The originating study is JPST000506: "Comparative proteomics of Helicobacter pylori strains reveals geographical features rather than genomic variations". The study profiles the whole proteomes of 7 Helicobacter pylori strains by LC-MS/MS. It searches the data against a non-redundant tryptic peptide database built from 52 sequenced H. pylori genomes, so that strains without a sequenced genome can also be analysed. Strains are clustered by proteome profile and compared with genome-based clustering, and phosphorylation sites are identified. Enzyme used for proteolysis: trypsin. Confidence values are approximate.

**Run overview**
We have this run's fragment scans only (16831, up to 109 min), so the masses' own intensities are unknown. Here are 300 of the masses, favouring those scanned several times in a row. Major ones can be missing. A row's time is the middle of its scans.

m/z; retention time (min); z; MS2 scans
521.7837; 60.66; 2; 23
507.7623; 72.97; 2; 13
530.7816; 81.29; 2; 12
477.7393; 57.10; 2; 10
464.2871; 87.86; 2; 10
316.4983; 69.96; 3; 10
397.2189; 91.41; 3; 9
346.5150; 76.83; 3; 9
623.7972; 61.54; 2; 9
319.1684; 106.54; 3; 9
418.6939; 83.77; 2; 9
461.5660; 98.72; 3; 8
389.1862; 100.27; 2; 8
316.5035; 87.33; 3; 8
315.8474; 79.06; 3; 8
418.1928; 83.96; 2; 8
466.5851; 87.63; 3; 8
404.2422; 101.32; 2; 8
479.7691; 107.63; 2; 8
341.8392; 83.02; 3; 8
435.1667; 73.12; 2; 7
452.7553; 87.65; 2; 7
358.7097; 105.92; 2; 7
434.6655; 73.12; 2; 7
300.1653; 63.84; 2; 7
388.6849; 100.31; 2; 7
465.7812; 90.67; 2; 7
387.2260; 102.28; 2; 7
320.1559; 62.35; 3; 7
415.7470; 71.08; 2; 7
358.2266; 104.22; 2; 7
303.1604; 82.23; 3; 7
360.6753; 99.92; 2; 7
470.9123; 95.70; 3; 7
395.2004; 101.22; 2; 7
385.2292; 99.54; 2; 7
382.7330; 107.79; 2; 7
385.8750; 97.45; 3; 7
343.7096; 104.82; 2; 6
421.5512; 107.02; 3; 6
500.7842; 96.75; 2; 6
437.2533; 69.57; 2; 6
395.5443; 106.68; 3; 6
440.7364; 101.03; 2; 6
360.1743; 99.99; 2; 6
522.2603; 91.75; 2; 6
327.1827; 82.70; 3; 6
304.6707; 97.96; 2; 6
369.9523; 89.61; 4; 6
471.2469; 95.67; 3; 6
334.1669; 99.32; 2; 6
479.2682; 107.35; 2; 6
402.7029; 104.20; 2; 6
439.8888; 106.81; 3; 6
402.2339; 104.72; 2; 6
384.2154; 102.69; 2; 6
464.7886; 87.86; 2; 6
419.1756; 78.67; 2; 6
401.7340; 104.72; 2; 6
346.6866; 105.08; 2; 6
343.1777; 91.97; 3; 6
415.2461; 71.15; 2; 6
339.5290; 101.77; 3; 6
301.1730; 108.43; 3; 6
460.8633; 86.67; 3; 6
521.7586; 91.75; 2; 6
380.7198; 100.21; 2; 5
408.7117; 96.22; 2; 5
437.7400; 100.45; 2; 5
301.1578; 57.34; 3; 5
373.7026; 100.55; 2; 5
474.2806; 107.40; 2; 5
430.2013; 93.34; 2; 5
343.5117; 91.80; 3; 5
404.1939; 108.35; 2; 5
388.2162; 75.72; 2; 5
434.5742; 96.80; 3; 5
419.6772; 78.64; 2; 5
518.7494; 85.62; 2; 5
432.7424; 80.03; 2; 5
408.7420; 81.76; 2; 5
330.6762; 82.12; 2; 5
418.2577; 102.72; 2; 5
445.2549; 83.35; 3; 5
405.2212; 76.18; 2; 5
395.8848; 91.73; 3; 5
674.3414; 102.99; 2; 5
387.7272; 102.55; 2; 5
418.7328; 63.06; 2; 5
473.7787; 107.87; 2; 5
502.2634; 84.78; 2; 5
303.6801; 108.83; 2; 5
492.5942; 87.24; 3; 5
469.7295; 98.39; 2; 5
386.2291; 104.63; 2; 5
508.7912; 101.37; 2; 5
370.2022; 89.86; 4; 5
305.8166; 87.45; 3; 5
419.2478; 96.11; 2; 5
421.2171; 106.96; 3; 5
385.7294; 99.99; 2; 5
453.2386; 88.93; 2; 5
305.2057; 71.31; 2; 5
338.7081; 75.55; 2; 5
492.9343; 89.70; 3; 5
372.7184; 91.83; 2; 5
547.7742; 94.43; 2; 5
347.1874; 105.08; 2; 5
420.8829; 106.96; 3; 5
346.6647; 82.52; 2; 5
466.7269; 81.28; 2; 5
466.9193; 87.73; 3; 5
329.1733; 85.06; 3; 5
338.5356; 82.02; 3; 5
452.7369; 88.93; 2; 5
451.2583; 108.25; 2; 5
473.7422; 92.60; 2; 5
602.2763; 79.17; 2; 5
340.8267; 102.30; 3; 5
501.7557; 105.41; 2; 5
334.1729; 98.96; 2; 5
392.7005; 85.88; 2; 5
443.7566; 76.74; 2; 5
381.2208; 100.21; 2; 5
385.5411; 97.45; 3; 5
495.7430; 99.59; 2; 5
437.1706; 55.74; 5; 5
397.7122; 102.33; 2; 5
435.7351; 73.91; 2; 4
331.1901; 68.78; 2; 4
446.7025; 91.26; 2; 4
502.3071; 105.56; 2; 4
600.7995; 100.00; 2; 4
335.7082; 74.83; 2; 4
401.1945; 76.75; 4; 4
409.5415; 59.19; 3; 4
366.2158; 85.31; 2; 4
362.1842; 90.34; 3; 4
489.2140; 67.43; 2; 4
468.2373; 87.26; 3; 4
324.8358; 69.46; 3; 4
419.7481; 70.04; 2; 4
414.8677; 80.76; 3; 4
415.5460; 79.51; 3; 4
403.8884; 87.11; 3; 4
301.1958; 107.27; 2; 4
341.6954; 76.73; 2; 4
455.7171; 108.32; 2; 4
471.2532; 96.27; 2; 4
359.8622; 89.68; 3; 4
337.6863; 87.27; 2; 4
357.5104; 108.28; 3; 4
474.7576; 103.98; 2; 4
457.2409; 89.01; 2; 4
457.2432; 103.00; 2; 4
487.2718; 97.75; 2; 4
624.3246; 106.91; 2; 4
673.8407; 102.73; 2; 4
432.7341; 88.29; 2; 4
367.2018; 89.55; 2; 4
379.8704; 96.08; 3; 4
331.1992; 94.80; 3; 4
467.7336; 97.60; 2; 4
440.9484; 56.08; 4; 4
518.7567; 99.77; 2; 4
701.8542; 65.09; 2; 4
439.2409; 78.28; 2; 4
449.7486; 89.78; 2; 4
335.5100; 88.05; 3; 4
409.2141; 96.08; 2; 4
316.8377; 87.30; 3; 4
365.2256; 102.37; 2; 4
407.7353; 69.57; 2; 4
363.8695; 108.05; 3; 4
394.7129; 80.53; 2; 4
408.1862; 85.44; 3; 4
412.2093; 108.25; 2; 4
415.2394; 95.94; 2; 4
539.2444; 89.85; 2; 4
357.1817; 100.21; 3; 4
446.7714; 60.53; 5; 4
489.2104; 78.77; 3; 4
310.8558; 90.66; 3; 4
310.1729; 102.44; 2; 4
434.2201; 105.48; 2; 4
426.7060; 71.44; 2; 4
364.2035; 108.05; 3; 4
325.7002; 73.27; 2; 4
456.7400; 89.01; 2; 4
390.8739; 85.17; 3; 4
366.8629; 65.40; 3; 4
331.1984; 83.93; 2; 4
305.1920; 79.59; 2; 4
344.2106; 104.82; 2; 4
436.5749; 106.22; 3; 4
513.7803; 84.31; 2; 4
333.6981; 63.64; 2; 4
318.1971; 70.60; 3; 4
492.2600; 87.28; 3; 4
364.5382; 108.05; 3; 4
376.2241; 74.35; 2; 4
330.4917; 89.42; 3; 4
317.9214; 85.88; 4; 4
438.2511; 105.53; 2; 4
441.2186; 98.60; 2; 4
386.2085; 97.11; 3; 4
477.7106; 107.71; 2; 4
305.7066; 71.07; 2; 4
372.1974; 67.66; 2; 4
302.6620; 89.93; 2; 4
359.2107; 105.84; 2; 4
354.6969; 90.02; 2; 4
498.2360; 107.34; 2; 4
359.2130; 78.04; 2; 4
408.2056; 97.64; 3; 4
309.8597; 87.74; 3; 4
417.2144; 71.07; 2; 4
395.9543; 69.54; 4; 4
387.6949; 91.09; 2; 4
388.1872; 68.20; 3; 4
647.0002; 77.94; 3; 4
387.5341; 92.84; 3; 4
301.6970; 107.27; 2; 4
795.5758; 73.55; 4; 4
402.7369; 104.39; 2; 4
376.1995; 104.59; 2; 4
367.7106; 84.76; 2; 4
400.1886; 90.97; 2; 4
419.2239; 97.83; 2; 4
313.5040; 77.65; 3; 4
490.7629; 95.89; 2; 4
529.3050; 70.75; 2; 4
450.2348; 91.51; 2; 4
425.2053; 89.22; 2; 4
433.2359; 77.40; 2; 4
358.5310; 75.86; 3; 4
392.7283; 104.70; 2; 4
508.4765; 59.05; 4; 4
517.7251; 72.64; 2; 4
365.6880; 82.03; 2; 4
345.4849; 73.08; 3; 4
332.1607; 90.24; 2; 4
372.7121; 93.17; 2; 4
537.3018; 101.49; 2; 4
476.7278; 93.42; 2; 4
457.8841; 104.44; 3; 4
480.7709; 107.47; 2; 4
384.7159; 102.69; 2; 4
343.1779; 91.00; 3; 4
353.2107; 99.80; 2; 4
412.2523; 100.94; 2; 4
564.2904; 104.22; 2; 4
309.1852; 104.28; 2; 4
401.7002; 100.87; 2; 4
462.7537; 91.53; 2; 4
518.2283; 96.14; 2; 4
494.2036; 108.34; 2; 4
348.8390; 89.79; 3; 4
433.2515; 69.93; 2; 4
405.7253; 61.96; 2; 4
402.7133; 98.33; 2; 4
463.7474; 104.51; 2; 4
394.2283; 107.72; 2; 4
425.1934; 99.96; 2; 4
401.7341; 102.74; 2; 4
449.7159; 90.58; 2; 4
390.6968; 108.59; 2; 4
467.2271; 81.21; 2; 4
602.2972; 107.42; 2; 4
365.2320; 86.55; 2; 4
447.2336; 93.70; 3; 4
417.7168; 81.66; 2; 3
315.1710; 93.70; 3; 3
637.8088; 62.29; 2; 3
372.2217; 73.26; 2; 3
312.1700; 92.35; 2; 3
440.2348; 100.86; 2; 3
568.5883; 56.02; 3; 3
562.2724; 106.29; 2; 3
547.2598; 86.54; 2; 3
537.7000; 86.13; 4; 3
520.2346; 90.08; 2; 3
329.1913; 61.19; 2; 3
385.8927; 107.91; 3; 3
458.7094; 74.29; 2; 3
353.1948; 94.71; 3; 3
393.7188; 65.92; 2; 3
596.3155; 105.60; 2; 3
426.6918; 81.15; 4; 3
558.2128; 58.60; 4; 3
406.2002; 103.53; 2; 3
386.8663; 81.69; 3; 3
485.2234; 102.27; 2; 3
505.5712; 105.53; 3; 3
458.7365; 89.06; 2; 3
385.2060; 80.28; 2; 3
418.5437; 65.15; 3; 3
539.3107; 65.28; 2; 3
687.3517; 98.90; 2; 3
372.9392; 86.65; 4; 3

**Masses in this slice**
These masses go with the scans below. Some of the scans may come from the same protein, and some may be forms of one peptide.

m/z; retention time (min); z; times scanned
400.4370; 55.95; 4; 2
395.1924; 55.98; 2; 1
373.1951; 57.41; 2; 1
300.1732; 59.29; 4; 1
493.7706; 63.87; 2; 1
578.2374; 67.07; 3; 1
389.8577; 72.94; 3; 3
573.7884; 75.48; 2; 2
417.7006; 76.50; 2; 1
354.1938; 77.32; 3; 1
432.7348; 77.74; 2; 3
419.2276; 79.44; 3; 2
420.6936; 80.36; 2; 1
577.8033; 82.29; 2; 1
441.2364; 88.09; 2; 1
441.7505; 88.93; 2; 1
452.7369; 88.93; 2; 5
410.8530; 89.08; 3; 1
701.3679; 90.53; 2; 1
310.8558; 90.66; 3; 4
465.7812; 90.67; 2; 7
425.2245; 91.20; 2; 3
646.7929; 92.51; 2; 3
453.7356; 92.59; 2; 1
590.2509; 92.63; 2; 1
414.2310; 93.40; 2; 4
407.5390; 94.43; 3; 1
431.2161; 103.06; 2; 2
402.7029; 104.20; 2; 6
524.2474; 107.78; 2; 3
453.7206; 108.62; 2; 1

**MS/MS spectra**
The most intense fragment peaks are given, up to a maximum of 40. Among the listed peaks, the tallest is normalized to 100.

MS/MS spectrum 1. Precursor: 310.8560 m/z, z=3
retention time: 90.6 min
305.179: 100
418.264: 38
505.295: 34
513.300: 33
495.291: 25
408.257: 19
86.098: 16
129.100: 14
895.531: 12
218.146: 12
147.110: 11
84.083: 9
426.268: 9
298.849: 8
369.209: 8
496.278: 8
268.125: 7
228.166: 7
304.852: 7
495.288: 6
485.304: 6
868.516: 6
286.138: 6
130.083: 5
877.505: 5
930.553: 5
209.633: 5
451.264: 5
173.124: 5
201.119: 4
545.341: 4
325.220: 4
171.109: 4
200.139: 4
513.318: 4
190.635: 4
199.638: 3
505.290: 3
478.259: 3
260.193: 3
Assignment: KVPTSLSAK, probability 99%
Marked peaks: 86.10 is immonium L/I; 129.10 is y1-H2O; 130.08 is y1-NH3; 147.11 is y1; 200.14 is y2-H2O; 201.12 is y2-NH3; 209.63 is y4(2+); 218.15 is y2; 228.17 is b2; 268.13 is int PTS-H2O; 286.14 is int PTS; 304.85 is parent-H2O(3+); 305.18 is y3; 325.22 is b3; 408.26 is b4-H2O; 418.26 is y4; 426.27 is b4; 485.30 is a5; 495.29 is b5-H2O; 496.28 is b5-NH3; 505.30 is y5; 513.30 is b5; 930.55 is parent

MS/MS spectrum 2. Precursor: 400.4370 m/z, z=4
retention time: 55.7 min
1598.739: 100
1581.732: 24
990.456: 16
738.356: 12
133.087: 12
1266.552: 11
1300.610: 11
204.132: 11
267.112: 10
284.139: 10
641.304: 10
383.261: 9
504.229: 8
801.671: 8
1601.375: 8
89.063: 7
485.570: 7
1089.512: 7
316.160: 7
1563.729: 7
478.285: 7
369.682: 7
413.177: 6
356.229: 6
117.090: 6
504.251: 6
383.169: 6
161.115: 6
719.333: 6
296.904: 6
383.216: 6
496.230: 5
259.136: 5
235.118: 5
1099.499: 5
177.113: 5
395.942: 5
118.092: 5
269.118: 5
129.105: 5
Assignment: SGSLGPFNNGYYGHK as its M+1 isotope, probability 35%
Marked peaks: 504.25 is y4; 1099.50 is y9

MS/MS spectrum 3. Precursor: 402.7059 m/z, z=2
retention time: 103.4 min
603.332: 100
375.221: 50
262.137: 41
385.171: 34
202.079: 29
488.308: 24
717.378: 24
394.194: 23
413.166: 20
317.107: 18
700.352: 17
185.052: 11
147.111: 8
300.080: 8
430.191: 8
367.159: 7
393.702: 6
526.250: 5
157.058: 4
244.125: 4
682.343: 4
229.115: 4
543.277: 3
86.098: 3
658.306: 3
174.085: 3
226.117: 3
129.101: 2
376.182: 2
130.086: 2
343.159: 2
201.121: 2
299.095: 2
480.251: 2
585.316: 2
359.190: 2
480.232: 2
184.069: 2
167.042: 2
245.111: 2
Assignment: SNDLIDK, probability 99%
Marked peaks: 86.10 is immonium L/I; 129.10 is y1-H2O; 130.09 is y1-NH3; 147.11 is y1; 174.09 is a2; 184.07 is b2-H2O; 185.05 is b2-NH3; 201.12 is int DL-CO; 202.08 is b2; 229.12 is int DL; 244.13 is y2-H2O; 245.11 is y2-NH3; 262.14 is y2; 299.10 is b3-H2O; 300.08 is b3-NH3; 317.11 is b3; 343.16 is int NDL; 359.19 is y6(2+); 375.22 is y3; 393.70 is parent-H2O(2+); 394.19 is parent-NH3(2+); 413.17 is b4-NH3; 430.19 is b4; 488.31 is y4; 526.25 is b5-NH3; 543.28 is b5; 585.32 is y5-H2O; 603.33 is y5; 658.31 is b6; 700.35 is y6-NH3; 717.38 is y6

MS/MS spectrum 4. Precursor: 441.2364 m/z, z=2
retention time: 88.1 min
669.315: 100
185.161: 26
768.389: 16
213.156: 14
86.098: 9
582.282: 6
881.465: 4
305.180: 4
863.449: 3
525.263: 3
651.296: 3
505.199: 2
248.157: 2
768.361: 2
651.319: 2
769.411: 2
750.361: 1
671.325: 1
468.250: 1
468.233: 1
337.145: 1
Assignment: IVSGGYGTK, probability 99%
Marked peaks: 86.10 is immonium L/I; 185.16 is a2; 213.16 is b2; 248.16 is y2; 305.18 is y3; 468.25 is y4; 525.26 is y5; 582.28 is y6; 651.32 is y7-H2O; 669.32 is y7; 750.36 is y8-H2O; 768.39 is y8; 881.47 is parent

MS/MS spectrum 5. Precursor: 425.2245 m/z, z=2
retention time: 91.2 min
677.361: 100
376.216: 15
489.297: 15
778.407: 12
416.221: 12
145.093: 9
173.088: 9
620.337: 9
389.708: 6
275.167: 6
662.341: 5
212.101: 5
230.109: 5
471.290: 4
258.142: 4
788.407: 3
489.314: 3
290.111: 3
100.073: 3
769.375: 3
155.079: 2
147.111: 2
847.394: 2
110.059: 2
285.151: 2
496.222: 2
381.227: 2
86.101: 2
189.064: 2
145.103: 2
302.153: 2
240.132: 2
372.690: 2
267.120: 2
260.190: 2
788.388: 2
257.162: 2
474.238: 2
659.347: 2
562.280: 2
Assignment: ATGMLTQK, probability 99%
Marked peaks: 145.09 is a2; 147.11 is y1; 155.08 is b2-H2O; 173.09 is b2; 212.10 is b3-H2O; 230.11 is b3; 258.14 is y2-NH3; 275.17 is y2; 302.15 is int GML; 376.22 is y3; 389.71 is y7(2+); 416.22 is parent-H2O(2+); 471.29 is y4-H2O; 474.24 is b5; 489.30 is y4; 620.34 is y5; 659.35 is y6-H2O; 677.36 is y6; 778.41 is y7

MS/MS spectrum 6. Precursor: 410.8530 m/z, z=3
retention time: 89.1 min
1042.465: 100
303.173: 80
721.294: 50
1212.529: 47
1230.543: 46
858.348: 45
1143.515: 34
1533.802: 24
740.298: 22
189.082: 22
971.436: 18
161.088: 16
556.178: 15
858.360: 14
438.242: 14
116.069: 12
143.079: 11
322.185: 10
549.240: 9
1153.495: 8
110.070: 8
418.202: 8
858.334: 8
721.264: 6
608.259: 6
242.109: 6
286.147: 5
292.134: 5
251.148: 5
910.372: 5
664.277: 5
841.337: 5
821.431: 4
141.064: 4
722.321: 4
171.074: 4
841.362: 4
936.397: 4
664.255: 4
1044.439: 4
Assignment: STALHGDMDQR, probability 99%
Marked peaks: 110.07 is immonium H; 161.09 is a2; 171.07 is b2-H2O; 242.11 is b3-H2O; 251.15 is int LH; 286.15 is y2-NH3; 303.17 is y2; 322.19 is int ALH; 418.20 is y3; 549.24 is y4; 664.28 is y5; 721.29 is y6; 858.35 is y7; 910.37 is b9-H2O; 971.44 is y8; 1042.47 is y9; 1143.52 is y10; 1230.54 is parent

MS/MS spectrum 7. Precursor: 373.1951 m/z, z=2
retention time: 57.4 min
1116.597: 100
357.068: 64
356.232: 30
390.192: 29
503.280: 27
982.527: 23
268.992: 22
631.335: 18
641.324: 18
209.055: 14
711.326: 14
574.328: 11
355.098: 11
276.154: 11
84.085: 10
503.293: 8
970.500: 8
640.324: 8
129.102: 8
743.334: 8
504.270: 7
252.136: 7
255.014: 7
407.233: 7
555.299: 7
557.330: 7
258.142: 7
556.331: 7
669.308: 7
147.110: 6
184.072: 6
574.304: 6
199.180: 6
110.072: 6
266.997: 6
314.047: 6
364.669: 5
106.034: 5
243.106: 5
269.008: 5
Assignment: NGAINEK, probability 99%
Marked peaks: 129.10 is y1-H2O; 147.11 is y1; 243.11 is b3; 258.14 is y2-H2O; 276.15 is y2; 390.19 is y3; 503.28 is y4; 574.30 is y5; 631.34 is y6

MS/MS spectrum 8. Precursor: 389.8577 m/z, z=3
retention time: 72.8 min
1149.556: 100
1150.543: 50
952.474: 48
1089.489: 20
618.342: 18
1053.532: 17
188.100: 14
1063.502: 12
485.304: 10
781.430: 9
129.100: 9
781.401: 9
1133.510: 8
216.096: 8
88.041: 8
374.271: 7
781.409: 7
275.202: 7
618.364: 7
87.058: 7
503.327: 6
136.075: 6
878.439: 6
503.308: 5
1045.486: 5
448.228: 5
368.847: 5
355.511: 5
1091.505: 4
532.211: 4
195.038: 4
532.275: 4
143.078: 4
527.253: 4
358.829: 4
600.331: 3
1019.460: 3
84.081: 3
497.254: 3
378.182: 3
Assignment: NTGNYDEVKK, probability 99%
Marked peaks: 84.08 is immonium K-NH3; 88.04 is immonium D; 129.10 is y1-H2O; 136.08 is immonium Y; 188.10 is a2; 216.10 is b2; 374.27 is y3; 448.23 is y7(2+); 485.30 is y4-H2O; 503.33 is y4; 532.21 is b5-H2O; 600.33 is y5-H2O; 618.34 is y5; 781.41 is y6; 878.44 is y7-NH3; 952.47 is y8; 1053.53 is y9

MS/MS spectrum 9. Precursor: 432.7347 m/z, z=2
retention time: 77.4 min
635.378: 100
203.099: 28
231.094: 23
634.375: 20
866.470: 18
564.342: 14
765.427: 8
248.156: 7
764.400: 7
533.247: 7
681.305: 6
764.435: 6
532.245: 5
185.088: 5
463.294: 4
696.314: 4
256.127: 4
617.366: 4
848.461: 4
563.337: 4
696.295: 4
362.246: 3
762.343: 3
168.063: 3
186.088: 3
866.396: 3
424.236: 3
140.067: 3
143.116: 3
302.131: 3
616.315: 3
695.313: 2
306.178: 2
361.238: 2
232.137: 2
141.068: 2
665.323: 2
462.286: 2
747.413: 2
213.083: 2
Assignment: TEATTLTK, probability 50% or TEATTITK, probability 50%
These differ only by I and L, which have the same mass.
Marked peaks (top candidate): 203.10 is a2; 213.08 is b2-H2O; 231.09 is b2; 248.16 is y2; 302.13 is b3; 361.24 is y3; 462.29 is y4; 563.34 is y5; 634.38 is y6

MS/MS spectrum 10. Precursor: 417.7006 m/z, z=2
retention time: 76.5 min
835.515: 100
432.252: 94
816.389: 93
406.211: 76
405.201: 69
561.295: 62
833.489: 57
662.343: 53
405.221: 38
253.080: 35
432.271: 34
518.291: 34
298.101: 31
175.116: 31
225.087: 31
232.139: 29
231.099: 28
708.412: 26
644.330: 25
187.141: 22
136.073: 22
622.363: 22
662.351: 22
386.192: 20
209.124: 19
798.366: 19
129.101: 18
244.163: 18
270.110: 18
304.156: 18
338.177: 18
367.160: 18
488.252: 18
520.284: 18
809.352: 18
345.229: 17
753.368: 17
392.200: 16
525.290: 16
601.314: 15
Assignment: GDTESIGR, probability 99%
Marked peaks: 175.12 is y1; 232.14 is y2; 345.23 is y3; 432.25 is y4; 561.30 is y5; 644.33 is y6-H2O; 662.35 is y6

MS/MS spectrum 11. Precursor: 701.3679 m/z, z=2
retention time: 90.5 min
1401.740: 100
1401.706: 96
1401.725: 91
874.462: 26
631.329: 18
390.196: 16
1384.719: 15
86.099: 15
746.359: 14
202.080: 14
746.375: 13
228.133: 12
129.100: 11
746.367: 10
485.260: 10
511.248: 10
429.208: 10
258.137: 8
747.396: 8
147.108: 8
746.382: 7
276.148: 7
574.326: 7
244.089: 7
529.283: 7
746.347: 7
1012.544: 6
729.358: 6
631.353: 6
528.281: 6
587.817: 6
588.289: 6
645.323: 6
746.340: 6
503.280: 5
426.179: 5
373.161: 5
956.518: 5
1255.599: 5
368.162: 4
Assignment: INSNVKDGAINEK, probability 85%
Marked peaks: 86.10 is immonium L/I; 129.10 is y1-H2O; 228.13 is b2; 390.20 is y3; 429.21 is b4; 503.28 is y4; 511.25 is b5-NH3; 528.28 is b5; 574.33 is y5; 587.82 is y11(2+); 631.35 is y6; 746.37 is y7; 874.46 is y8; 956.52 is y9-NH3; 1012.54 is b10; 1401.74 is parent

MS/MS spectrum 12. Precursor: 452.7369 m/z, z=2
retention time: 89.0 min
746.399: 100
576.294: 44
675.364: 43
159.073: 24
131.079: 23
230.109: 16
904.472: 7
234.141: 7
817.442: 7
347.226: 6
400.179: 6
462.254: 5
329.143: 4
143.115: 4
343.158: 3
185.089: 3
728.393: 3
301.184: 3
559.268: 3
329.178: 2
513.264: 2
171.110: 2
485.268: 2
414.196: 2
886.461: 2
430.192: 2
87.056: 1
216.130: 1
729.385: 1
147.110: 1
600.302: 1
Assignment: SAAVNDLSK, probability 99%
Marked peaks: 131.08 is a2; 143.12 is int AV-CO; 147.11 is y1; 159.07 is b2; 171.11 is int AV; 216.13 is y2-H2O; 230.11 is b3; 234.14 is y2; 301.18 is a4; 329.14 is int VND; 329.18 is b4; 343.16 is int NDL; 347.23 is y3; 400.18 is int AVND; 430.19 is int NDLS; 462.25 is y4; 559.27 is y5-NH3; 576.29 is y5; 675.36 is y6; 728.39 is y7-H2O; 729.39 is y7-NH3; 746.40 is y7; 817.44 is y8

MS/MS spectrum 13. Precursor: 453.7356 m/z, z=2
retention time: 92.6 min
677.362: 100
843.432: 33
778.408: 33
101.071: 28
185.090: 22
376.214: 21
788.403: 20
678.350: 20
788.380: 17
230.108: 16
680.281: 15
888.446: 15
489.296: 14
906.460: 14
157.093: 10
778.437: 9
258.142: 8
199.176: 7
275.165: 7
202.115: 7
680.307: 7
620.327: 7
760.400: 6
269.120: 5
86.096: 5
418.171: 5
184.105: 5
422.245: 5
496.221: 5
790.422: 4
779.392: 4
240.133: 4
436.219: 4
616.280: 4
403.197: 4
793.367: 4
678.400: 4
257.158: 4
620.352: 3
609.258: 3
Against scan 5, the neutral mass is about 57.02 Da heavier. Recurring here: that scan's y2, y3, y4, y5, y6 and y7. Shifted by that mass: scan 5's b2 to 230.11.
Assignment: (+57.02)-ATGMLTQK, probability 85%
Marked peaks: 86.10 is immonium L/I; 101.07 is a1; 202.12 is a2; 230.11 is b2; 257.16 is y2-H2O; 258.14 is y2-NH3; 269.12 is b3-H2O; 275.17 is y2; 376.21 is y3; 403.20 is int TGML; 418.17 is b4; 489.30 is y4; 620.35 is y5; 677.36 is y6; 760.40 is y7-H2O; 778.41 is y7; 906.46 is parent

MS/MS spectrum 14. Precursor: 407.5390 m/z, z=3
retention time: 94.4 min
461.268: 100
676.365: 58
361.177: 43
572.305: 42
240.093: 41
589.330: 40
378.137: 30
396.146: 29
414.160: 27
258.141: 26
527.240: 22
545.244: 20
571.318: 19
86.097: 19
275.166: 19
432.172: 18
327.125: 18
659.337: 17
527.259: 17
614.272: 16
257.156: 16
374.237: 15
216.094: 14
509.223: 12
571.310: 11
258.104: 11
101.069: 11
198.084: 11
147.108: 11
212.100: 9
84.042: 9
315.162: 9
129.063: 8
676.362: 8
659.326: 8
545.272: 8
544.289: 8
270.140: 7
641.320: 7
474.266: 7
Assignment: EQSSLSQSVQK, probability 99%
Marked peaks: 86.10 is immonium L/I; 101.07 is immonium Q; 198.08 is int QS-H2O; 216.09 is int QS; 240.09 is b2-H2O; 258.10 is b2; 258.14 is y2-NH3; 275.17 is y2; 315.16 is int QSV; 327.13 is b3-H2O; 374.24 is y3; 414.16 is b4-H2O; 432.17 is b4; 461.27 is y4; 527.24 is b5-H2O; 545.24 is b5; 571.32 is y5-H2O; 572.31 is y5-NH3; 589.33 is y5; 614.27 is b6-H2O; 659.34 is y6-NH3; 676.36 is y6

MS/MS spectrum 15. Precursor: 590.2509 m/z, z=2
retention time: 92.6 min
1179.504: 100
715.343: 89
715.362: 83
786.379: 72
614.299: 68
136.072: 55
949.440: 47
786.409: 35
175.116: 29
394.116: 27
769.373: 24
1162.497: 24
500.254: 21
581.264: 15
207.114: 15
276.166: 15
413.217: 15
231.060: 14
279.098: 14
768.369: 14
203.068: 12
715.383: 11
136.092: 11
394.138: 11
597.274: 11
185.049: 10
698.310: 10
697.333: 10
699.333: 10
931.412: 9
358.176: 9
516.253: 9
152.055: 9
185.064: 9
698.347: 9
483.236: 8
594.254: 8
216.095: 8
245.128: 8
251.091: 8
Assignment: DDYATNSHTR, probability 99%
Marked peaks: 136.07 is immonium Y; 175.12 is y1; 203.07 is a2; 216.10 is int TN; 231.06 is b2; 276.17 is y2; 279.10 is int DY; 358.18 is y6(2+); 413.22 is y3; 500.25 is y4; 597.27 is y5-NH3; 614.30 is y5; 697.33 is y6-H2O; 698.31 is y6-NH3; 715.34 is y6; 768.37 is y7-H2O; 786.38 is y7; 949.44 is y8

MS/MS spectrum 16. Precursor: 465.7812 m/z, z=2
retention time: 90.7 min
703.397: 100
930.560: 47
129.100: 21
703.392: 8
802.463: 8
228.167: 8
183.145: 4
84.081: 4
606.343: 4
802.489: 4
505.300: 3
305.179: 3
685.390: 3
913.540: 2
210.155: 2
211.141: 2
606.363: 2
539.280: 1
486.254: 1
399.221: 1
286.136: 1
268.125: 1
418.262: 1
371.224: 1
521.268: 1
The same neutral mass as scan 1, in a different charge state and at about the same time. Shared peaks include that scan's b2, y3, y4 and y5.
Assignment: KVPTSLSAK, probability 99%
Marked peaks: 84.08 is immonium K-NH3; 211.14 is b2-NH3; 228.17 is b2; 286.14 is int PTS; 305.18 is y3; 399.22 is int PTSL; 418.26 is y4; 486.25 is int PTSLS; 505.30 is y5; 606.34 is y6; 685.39 is y7-H2O; 703.40 is y7; 802.46 is y8; 930.56 is parent

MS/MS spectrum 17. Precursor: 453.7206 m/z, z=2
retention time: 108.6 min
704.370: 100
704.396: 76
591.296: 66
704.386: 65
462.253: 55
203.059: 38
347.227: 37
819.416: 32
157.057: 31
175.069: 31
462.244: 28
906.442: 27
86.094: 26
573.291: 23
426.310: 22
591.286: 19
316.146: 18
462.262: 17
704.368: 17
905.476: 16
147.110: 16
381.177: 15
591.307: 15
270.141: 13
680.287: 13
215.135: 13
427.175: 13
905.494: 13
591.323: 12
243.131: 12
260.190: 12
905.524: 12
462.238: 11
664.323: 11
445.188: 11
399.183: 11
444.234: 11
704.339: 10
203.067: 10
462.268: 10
Assignment: SDLEDSIK, probability 99%
Marked peaks: 86.09 is immonium L/I; 147.11 is y1; 175.07 is a2; 203.07 is b2; 243.13 is int LE; 316.15 is b3; 347.23 is y3; 427.18 is b4-H2O; 445.19 is b4; 462.25 is y4; 573.29 is y5-H2O; 591.30 is y5; 704.39 is y6; 819.42 is y7; 906.44 is parent

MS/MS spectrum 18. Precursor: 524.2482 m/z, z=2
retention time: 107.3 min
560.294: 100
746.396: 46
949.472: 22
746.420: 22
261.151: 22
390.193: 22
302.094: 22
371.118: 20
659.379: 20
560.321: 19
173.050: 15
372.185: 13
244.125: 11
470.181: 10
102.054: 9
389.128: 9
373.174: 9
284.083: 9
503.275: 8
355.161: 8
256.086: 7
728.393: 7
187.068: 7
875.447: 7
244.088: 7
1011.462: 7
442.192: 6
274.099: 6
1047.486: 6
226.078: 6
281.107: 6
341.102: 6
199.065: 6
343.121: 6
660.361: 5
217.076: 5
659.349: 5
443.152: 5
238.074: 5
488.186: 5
Assignment: DGESVGIENK, probability 50% or DGESVGLENK, probability 50%
These differ only by I and L, which have the same mass.
Marked peaks (top candidate): 102.05 is immonium E; 173.05 is b2; 187.07 is int GE; 226.08 is int EN-H2O; 244.09 is int EN; 244.13 is y2-NH3; 261.15 is y2; 274.10 is a3; 284.08 is b3-H2O; 302.09 is b3; 371.12 is b4-H2O; 372.19 is y3-H2O; 373.17 is y3-NH3; 389.13 is b4; 390.19 is y3; 470.18 is b5-H2O; 488.19 is b5; 503.28 is y4; 560.29 is y5; 728.39 is y7-H2O; 746.40 is y7; 875.45 is y8; 1047.49 is parent

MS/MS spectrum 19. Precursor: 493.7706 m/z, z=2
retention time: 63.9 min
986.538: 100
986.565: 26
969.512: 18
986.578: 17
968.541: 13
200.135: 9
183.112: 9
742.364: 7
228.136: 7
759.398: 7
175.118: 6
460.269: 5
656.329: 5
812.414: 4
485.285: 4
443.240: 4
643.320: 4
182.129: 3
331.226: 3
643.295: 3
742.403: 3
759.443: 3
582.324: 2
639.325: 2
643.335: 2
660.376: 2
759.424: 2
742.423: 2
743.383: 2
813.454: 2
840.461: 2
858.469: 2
Assignment: QVVAEERR, probability 98%
Marked peaks: 175.12 is y1; 228.14 is b2; 331.23 is y2; 443.24 is y3-NH3; 460.27 is y3; 643.32 is y5-NH3; 656.33 is b6; 759.40 is y6; 812.41 is b7; 840.46 is y7-H2O; 858.47 is y7; 986.54 is parent

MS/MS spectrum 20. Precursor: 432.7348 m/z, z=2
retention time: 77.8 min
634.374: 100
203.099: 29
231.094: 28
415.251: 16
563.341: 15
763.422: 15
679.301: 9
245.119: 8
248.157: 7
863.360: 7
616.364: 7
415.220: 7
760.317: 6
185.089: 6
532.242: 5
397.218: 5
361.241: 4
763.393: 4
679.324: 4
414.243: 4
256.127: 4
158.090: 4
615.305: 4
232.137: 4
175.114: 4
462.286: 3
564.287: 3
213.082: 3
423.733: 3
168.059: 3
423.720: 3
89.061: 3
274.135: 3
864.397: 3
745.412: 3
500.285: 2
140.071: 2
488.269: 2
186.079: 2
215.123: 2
Assignment: TEATTLTK, probability 50% or TEATTITK, probability 50%
These differ only by I and L, which have the same mass.
Marked peaks (top candidate): 203.10 is a2; 213.08 is b2-H2O; 231.09 is b2; 248.16 is y2; 274.14 is a3; 361.24 is y3; 423.73 is parent-H2O(2+); 462.29 is y4; 563.34 is y5; 616.36 is y6-H2O; 634.37 is y6; 745.41 is y7-H2O; 763.42 is y7

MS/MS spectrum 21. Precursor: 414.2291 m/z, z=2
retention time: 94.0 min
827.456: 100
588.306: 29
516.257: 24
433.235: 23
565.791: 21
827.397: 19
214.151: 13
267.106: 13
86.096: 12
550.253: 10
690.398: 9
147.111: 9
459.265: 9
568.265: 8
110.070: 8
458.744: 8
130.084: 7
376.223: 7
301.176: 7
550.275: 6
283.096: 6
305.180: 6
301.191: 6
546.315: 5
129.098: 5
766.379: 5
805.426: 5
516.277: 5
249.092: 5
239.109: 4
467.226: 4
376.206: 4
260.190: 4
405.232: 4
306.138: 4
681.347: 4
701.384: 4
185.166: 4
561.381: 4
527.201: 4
Assignment: HESITLK, probability 90%
Marked peaks: 86.10 is immonium L/I; 110.07 is immonium H; 130.08 is y1-NH3; 147.11 is y1; 239.11 is a2; 249.09 is b2-H2O; 260.19 is y2; 267.11 is b2; 405.23 is parent-H2O(2+); 467.23 is b4; 550.25 is b5-H2O; 568.27 is b5; 681.35 is b6; 690.40 is y6; 827.46 is parent

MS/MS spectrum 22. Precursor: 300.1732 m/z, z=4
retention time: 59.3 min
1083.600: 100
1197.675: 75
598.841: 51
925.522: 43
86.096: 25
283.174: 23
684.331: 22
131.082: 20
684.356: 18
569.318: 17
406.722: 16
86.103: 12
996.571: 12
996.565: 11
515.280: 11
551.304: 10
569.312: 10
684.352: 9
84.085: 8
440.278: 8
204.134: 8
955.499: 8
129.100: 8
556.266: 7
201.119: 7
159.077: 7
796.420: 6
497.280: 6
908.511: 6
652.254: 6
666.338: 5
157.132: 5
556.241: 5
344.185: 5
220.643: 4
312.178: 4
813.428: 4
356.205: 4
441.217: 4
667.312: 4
Assignment: ISAIKDEHRK as its M+1 isotope, probability 99%
Marked peaks: 86.10 is immonium L/I; 131.08 is int SA-CO; 159.08 is int SA; 201.12 is b2; 220.64 is y3(2+); 406.72 is y6(2+); 440.28 is y3; 551.30 is y4-H2O; 569.32 is y4; 598.84 is parent(2+); 666.34 is y5-H2O; 667.31 is y5-NH3; 684.35 is y5; 908.51 is y7-NH3; 925.52 is y7; 996.57 is y8; 1083.60 is y9

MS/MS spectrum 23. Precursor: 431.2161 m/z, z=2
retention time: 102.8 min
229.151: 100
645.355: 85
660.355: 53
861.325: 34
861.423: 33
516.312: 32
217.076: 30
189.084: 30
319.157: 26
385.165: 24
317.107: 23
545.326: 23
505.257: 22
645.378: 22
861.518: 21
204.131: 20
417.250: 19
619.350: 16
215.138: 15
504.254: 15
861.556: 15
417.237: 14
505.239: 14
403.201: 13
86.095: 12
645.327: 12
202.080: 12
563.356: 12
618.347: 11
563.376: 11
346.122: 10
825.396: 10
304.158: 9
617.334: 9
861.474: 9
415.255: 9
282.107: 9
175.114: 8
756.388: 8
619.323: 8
Assignment: SEEVLER, probability 40%
Marked peaks: 86.10 is immonium L/I; 189.08 is a2; 304.16 is y2; 346.12 is b3; 417.25 is y3; 516.31 is y4; 645.36 is y5; 756.39 is y6-H2O; 861.42 is parent

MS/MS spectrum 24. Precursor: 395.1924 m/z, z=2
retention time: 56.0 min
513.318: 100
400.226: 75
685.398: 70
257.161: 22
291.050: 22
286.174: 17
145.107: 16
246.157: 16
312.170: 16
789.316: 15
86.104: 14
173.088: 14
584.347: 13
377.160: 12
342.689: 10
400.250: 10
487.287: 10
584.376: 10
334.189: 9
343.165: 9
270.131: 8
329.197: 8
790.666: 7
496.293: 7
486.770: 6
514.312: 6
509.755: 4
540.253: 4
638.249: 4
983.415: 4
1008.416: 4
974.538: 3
Assignment: none found

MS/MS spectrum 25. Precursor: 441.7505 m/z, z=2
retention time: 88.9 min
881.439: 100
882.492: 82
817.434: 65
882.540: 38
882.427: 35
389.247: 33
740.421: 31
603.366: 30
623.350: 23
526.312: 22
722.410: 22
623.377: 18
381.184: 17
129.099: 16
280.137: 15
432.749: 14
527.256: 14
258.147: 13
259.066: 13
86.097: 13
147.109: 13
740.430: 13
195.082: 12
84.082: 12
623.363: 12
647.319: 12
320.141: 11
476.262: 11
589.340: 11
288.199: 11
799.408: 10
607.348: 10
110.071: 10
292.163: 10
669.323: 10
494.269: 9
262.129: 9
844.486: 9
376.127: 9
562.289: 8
Assignment: AAHTLLEK, probability 99%
Marked peaks: 86.10 is immonium L/I; 110.07 is immonium H; 147.11 is y1; 258.15 is y2-H2O; 262.13 is b3-H2O; 280.14 is b3; 381.18 is b4; 389.25 is y3; 432.75 is parent-H2O(2+); 476.26 is b5-H2O; 494.27 is b5; 589.34 is b6-H2O; 603.37 is y5; 607.35 is b6; 722.41 is y6-H2O; 740.43 is y6; 882.49 is parent

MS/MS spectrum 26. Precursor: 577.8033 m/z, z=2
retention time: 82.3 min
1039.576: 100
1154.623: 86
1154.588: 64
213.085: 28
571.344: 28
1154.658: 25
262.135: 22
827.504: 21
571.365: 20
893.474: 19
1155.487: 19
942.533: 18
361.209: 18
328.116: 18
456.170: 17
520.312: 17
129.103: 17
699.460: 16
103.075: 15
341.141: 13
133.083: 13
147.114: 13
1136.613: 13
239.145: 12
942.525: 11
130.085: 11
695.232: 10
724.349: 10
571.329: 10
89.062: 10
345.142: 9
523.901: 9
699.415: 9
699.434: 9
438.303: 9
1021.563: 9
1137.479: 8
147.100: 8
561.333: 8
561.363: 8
Assignment: DPDQKPIVDK, probability 99%
Marked peaks: 129.10 is y1-H2O; 130.09 is y1-NH3; 147.11 is y1; 213.09 is b2; 262.14 is y2; 328.12 is b3; 361.21 is y3; 456.17 is b4; 571.34 is y5; 699.43 is y6; 827.50 is y7; 893.47 is b8; 942.53 is y8; 1021.56 is y9-H2O; 1039.58 is y9

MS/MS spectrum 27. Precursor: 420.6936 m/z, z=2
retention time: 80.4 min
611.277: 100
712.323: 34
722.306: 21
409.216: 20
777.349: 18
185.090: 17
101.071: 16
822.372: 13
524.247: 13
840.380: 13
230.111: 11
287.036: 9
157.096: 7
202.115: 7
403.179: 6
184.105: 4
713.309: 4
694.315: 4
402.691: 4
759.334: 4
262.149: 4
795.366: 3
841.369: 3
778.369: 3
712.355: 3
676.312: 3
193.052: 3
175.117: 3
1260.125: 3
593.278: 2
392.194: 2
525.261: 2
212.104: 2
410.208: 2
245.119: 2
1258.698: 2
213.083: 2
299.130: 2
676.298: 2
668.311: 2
Assignment: none found

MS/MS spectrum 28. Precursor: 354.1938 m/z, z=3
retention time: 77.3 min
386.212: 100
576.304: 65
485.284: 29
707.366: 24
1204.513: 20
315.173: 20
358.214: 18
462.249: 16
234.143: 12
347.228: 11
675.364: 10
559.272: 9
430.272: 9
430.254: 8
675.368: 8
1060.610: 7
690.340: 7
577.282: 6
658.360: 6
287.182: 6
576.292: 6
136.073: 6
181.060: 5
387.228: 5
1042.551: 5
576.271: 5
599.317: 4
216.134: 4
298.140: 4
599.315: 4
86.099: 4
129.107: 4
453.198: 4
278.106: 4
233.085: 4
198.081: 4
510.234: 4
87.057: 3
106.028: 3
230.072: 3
Compared with scan 12, this peptide measures about 156.10 Da heavier. Shared peaks include that scan's y2, y3, y4, y5 and y6. Moved by the same mass: that scan's b2 to 315.17 (b3 here), b3 to 386.21 (b4 here), b4 to 485.28 (b5 here).
Assignment: RSAAVNDLSK, probability 99%
Marked peaks: 86.10 is immonium L/I; 216.13 is y2-H2O; 234.14 is y2; 287.18 is a3; 315.17 is b3; 347.23 is y3; 386.21 is b4; 462.25 is y4; 485.28 is b5; 559.27 is y5-NH3; 576.30 is y5; 599.32 is b6; 675.37 is y6

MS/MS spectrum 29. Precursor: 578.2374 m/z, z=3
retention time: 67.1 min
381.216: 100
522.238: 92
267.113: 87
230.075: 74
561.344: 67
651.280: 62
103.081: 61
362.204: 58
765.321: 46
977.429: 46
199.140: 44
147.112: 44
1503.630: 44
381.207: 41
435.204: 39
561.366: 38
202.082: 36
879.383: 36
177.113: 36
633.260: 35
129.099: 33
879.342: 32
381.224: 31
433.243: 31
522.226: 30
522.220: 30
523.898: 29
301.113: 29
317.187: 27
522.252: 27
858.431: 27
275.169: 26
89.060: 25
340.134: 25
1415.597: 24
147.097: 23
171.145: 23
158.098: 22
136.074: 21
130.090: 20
Assignment: not identified

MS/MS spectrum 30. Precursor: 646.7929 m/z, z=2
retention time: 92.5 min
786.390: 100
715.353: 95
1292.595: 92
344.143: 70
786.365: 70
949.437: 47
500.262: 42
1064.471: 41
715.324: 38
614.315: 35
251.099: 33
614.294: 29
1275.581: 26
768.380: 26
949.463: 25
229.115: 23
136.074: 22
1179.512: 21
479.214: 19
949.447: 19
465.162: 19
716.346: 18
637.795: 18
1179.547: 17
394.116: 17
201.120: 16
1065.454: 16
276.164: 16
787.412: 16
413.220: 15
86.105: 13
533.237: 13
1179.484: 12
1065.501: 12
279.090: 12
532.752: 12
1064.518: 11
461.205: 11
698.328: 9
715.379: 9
Relative to scan 15, the neutral mass is about 113.08 Da heavier. Shared peaks include scan 15's y2, y3, y4, y5, y6, y7 and y8. Moved by the same mass: scan 15's b2 to 344.14 (b3 here).
Assignment: LDDYATNSHTR, probability 99%
Marked peaks: 136.07 is immonium Y; 201.12 is a2; 229.12 is b2; 276.16 is y2; 344.14 is b3; 413.22 is y3; 465.16 is int DDYA; 500.26 is y4; 614.29 is y5; 637.80 is parent-H2O(2+); 698.33 is y6-NH3; 715.35 is y6; 768.38 is y7-H2O; 786.39 is y7; 949.45 is y8; 1064.47 is y9; 1179.51 is y10

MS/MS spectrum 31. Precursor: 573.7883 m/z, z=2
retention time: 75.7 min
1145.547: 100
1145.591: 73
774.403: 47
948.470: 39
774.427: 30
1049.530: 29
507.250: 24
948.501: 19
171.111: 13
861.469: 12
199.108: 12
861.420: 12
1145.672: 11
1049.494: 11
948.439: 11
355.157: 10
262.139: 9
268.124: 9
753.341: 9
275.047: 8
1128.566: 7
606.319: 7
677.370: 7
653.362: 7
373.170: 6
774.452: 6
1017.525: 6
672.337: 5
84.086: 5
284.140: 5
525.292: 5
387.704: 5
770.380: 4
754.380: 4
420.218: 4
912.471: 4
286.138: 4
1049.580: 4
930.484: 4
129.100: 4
Assignment: PTSSPAVSSGTR, probability 99%
Marked peaks: 171.11 is a2; 199.11 is b2; 286.14 is b3; 355.16 is b4-H2O; 373.17 is b4; 387.70 is y8(2+); 420.22 is y4; 507.25 is y5; 606.32 is y6; 774.40 is y8; 948.47 is y10; 1049.53 is y11

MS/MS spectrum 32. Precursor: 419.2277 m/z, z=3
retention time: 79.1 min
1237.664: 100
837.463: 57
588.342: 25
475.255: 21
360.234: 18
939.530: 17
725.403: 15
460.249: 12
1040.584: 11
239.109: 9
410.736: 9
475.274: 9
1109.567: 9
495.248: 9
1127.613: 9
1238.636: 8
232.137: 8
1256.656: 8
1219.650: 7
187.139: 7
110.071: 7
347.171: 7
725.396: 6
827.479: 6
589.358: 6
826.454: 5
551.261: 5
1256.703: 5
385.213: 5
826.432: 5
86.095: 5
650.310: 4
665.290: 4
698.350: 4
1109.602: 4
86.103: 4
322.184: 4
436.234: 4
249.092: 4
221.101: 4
Assignment: QSTITHIDGRK, probability 99%
Marked peaks: 86.10 is immonium L/I; 110.07 is immonium H; 360.23 is y3; 475.26 is y4; 588.34 is y5; 725.40 is y6; 826.45 is y7; 939.53 is y8; 1040.58 is y9; 1109.57 is b10; 1109.60 is y10-H2O; 1127.61 is y10

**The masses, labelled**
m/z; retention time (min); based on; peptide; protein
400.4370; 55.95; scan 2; SGSLGPFNNGYYGHK as its M+1 isotope (only a guess); a variant or close relative of Nickel-dependent hydrogenase large subunit (A0A7K1P1Y1), if the peptide is right
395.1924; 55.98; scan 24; no label; -
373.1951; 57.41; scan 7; NGAINEK; cagA
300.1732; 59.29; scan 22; ISAIKDEHRK as its M+1 isotope; edd
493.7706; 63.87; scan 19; QVVAEERR; pqqE
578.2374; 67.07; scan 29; no label; -
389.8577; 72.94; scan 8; NTGNYDEVKK; cagA
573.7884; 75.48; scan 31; PTSSPAVSSGTR; HP_0232
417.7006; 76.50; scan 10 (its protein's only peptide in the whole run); GDTESIGR; ABC transporter permease (A0AAE7AQY8) (rests on one peptide)
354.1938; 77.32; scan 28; RSAAVNDLSK; cagA
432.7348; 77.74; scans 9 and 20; TEATTLTK (I or L uncertain); cagA
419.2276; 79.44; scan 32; QSTITHIDGRK; rplR
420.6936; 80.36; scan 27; no label; -
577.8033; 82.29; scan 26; DPDQKPIVDK; cagA
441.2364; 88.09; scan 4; IVSGGYGTK; 2-oxoglutarate-acceptor oxidoreductase subunitOorC (A0AAD1DCR5)
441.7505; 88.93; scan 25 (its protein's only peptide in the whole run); AAHTLLEK; lipopolysaccharide heptosyltransferase II (A0AB36KF14) (rests on one peptide)
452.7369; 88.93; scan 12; SAAVNDLSK; cagA
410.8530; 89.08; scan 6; STALHGDMDQR; rhpA
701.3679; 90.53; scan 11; INSNVKDGAINEK; cagA (or a close relative)
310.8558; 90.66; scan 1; KVPTSLSAK; cagA
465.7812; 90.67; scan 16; KVPTSLSAK; cagA
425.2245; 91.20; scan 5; ATGMLTQK; cagA
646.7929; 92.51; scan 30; LDDYATNSHTR; cagA
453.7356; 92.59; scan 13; (+57.02)-ATGMLTQK; cagA
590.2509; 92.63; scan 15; DDYATNSHTR; cagA
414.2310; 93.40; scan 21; HESITLK; a variant or close relative of pqqE
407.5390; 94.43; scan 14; EQSSLSQSVQK; HP_0232 (or a close relative)
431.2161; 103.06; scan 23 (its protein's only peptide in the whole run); SEEVLER (only a guess); murD, if the peptide is right (rests on one peptide)
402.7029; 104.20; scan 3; SNDLIDK; cagA
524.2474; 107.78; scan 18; DGESVGIENK (I or L uncertain); Nickel-dependent hydrogenase large subunit (A0A7K1P1Y1)
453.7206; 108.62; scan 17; SDLEDSIK; cagA (or a close relative)

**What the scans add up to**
- Scans 1, 3, 5, 7, 8, 9, 11, 12, 13, 15, 16, 17, 20, 26, 28 and 30: 13 peptides of Cytotoxin associated protein A (cagA, Q60FQ7). These scans cover residues 45-54, 95-101, 609-618, 774-781, 852-859, 981-990 and 1046-1086 of its 1182 residues. 2 of the peptides could also come from a close relative.
- Scans 14 and 31: 2 peptides of UPF0323 lipoprotein HP_0232 (HP_0232, O25018). These scans cover residues 38-48 and 200-211 of its 215 residues. 1 of the peptides could also come from a close relative.
- Scans 19 and 21: 2 peptides of Zinc protease PqqE (pqqE, O25656) or of its close relatives.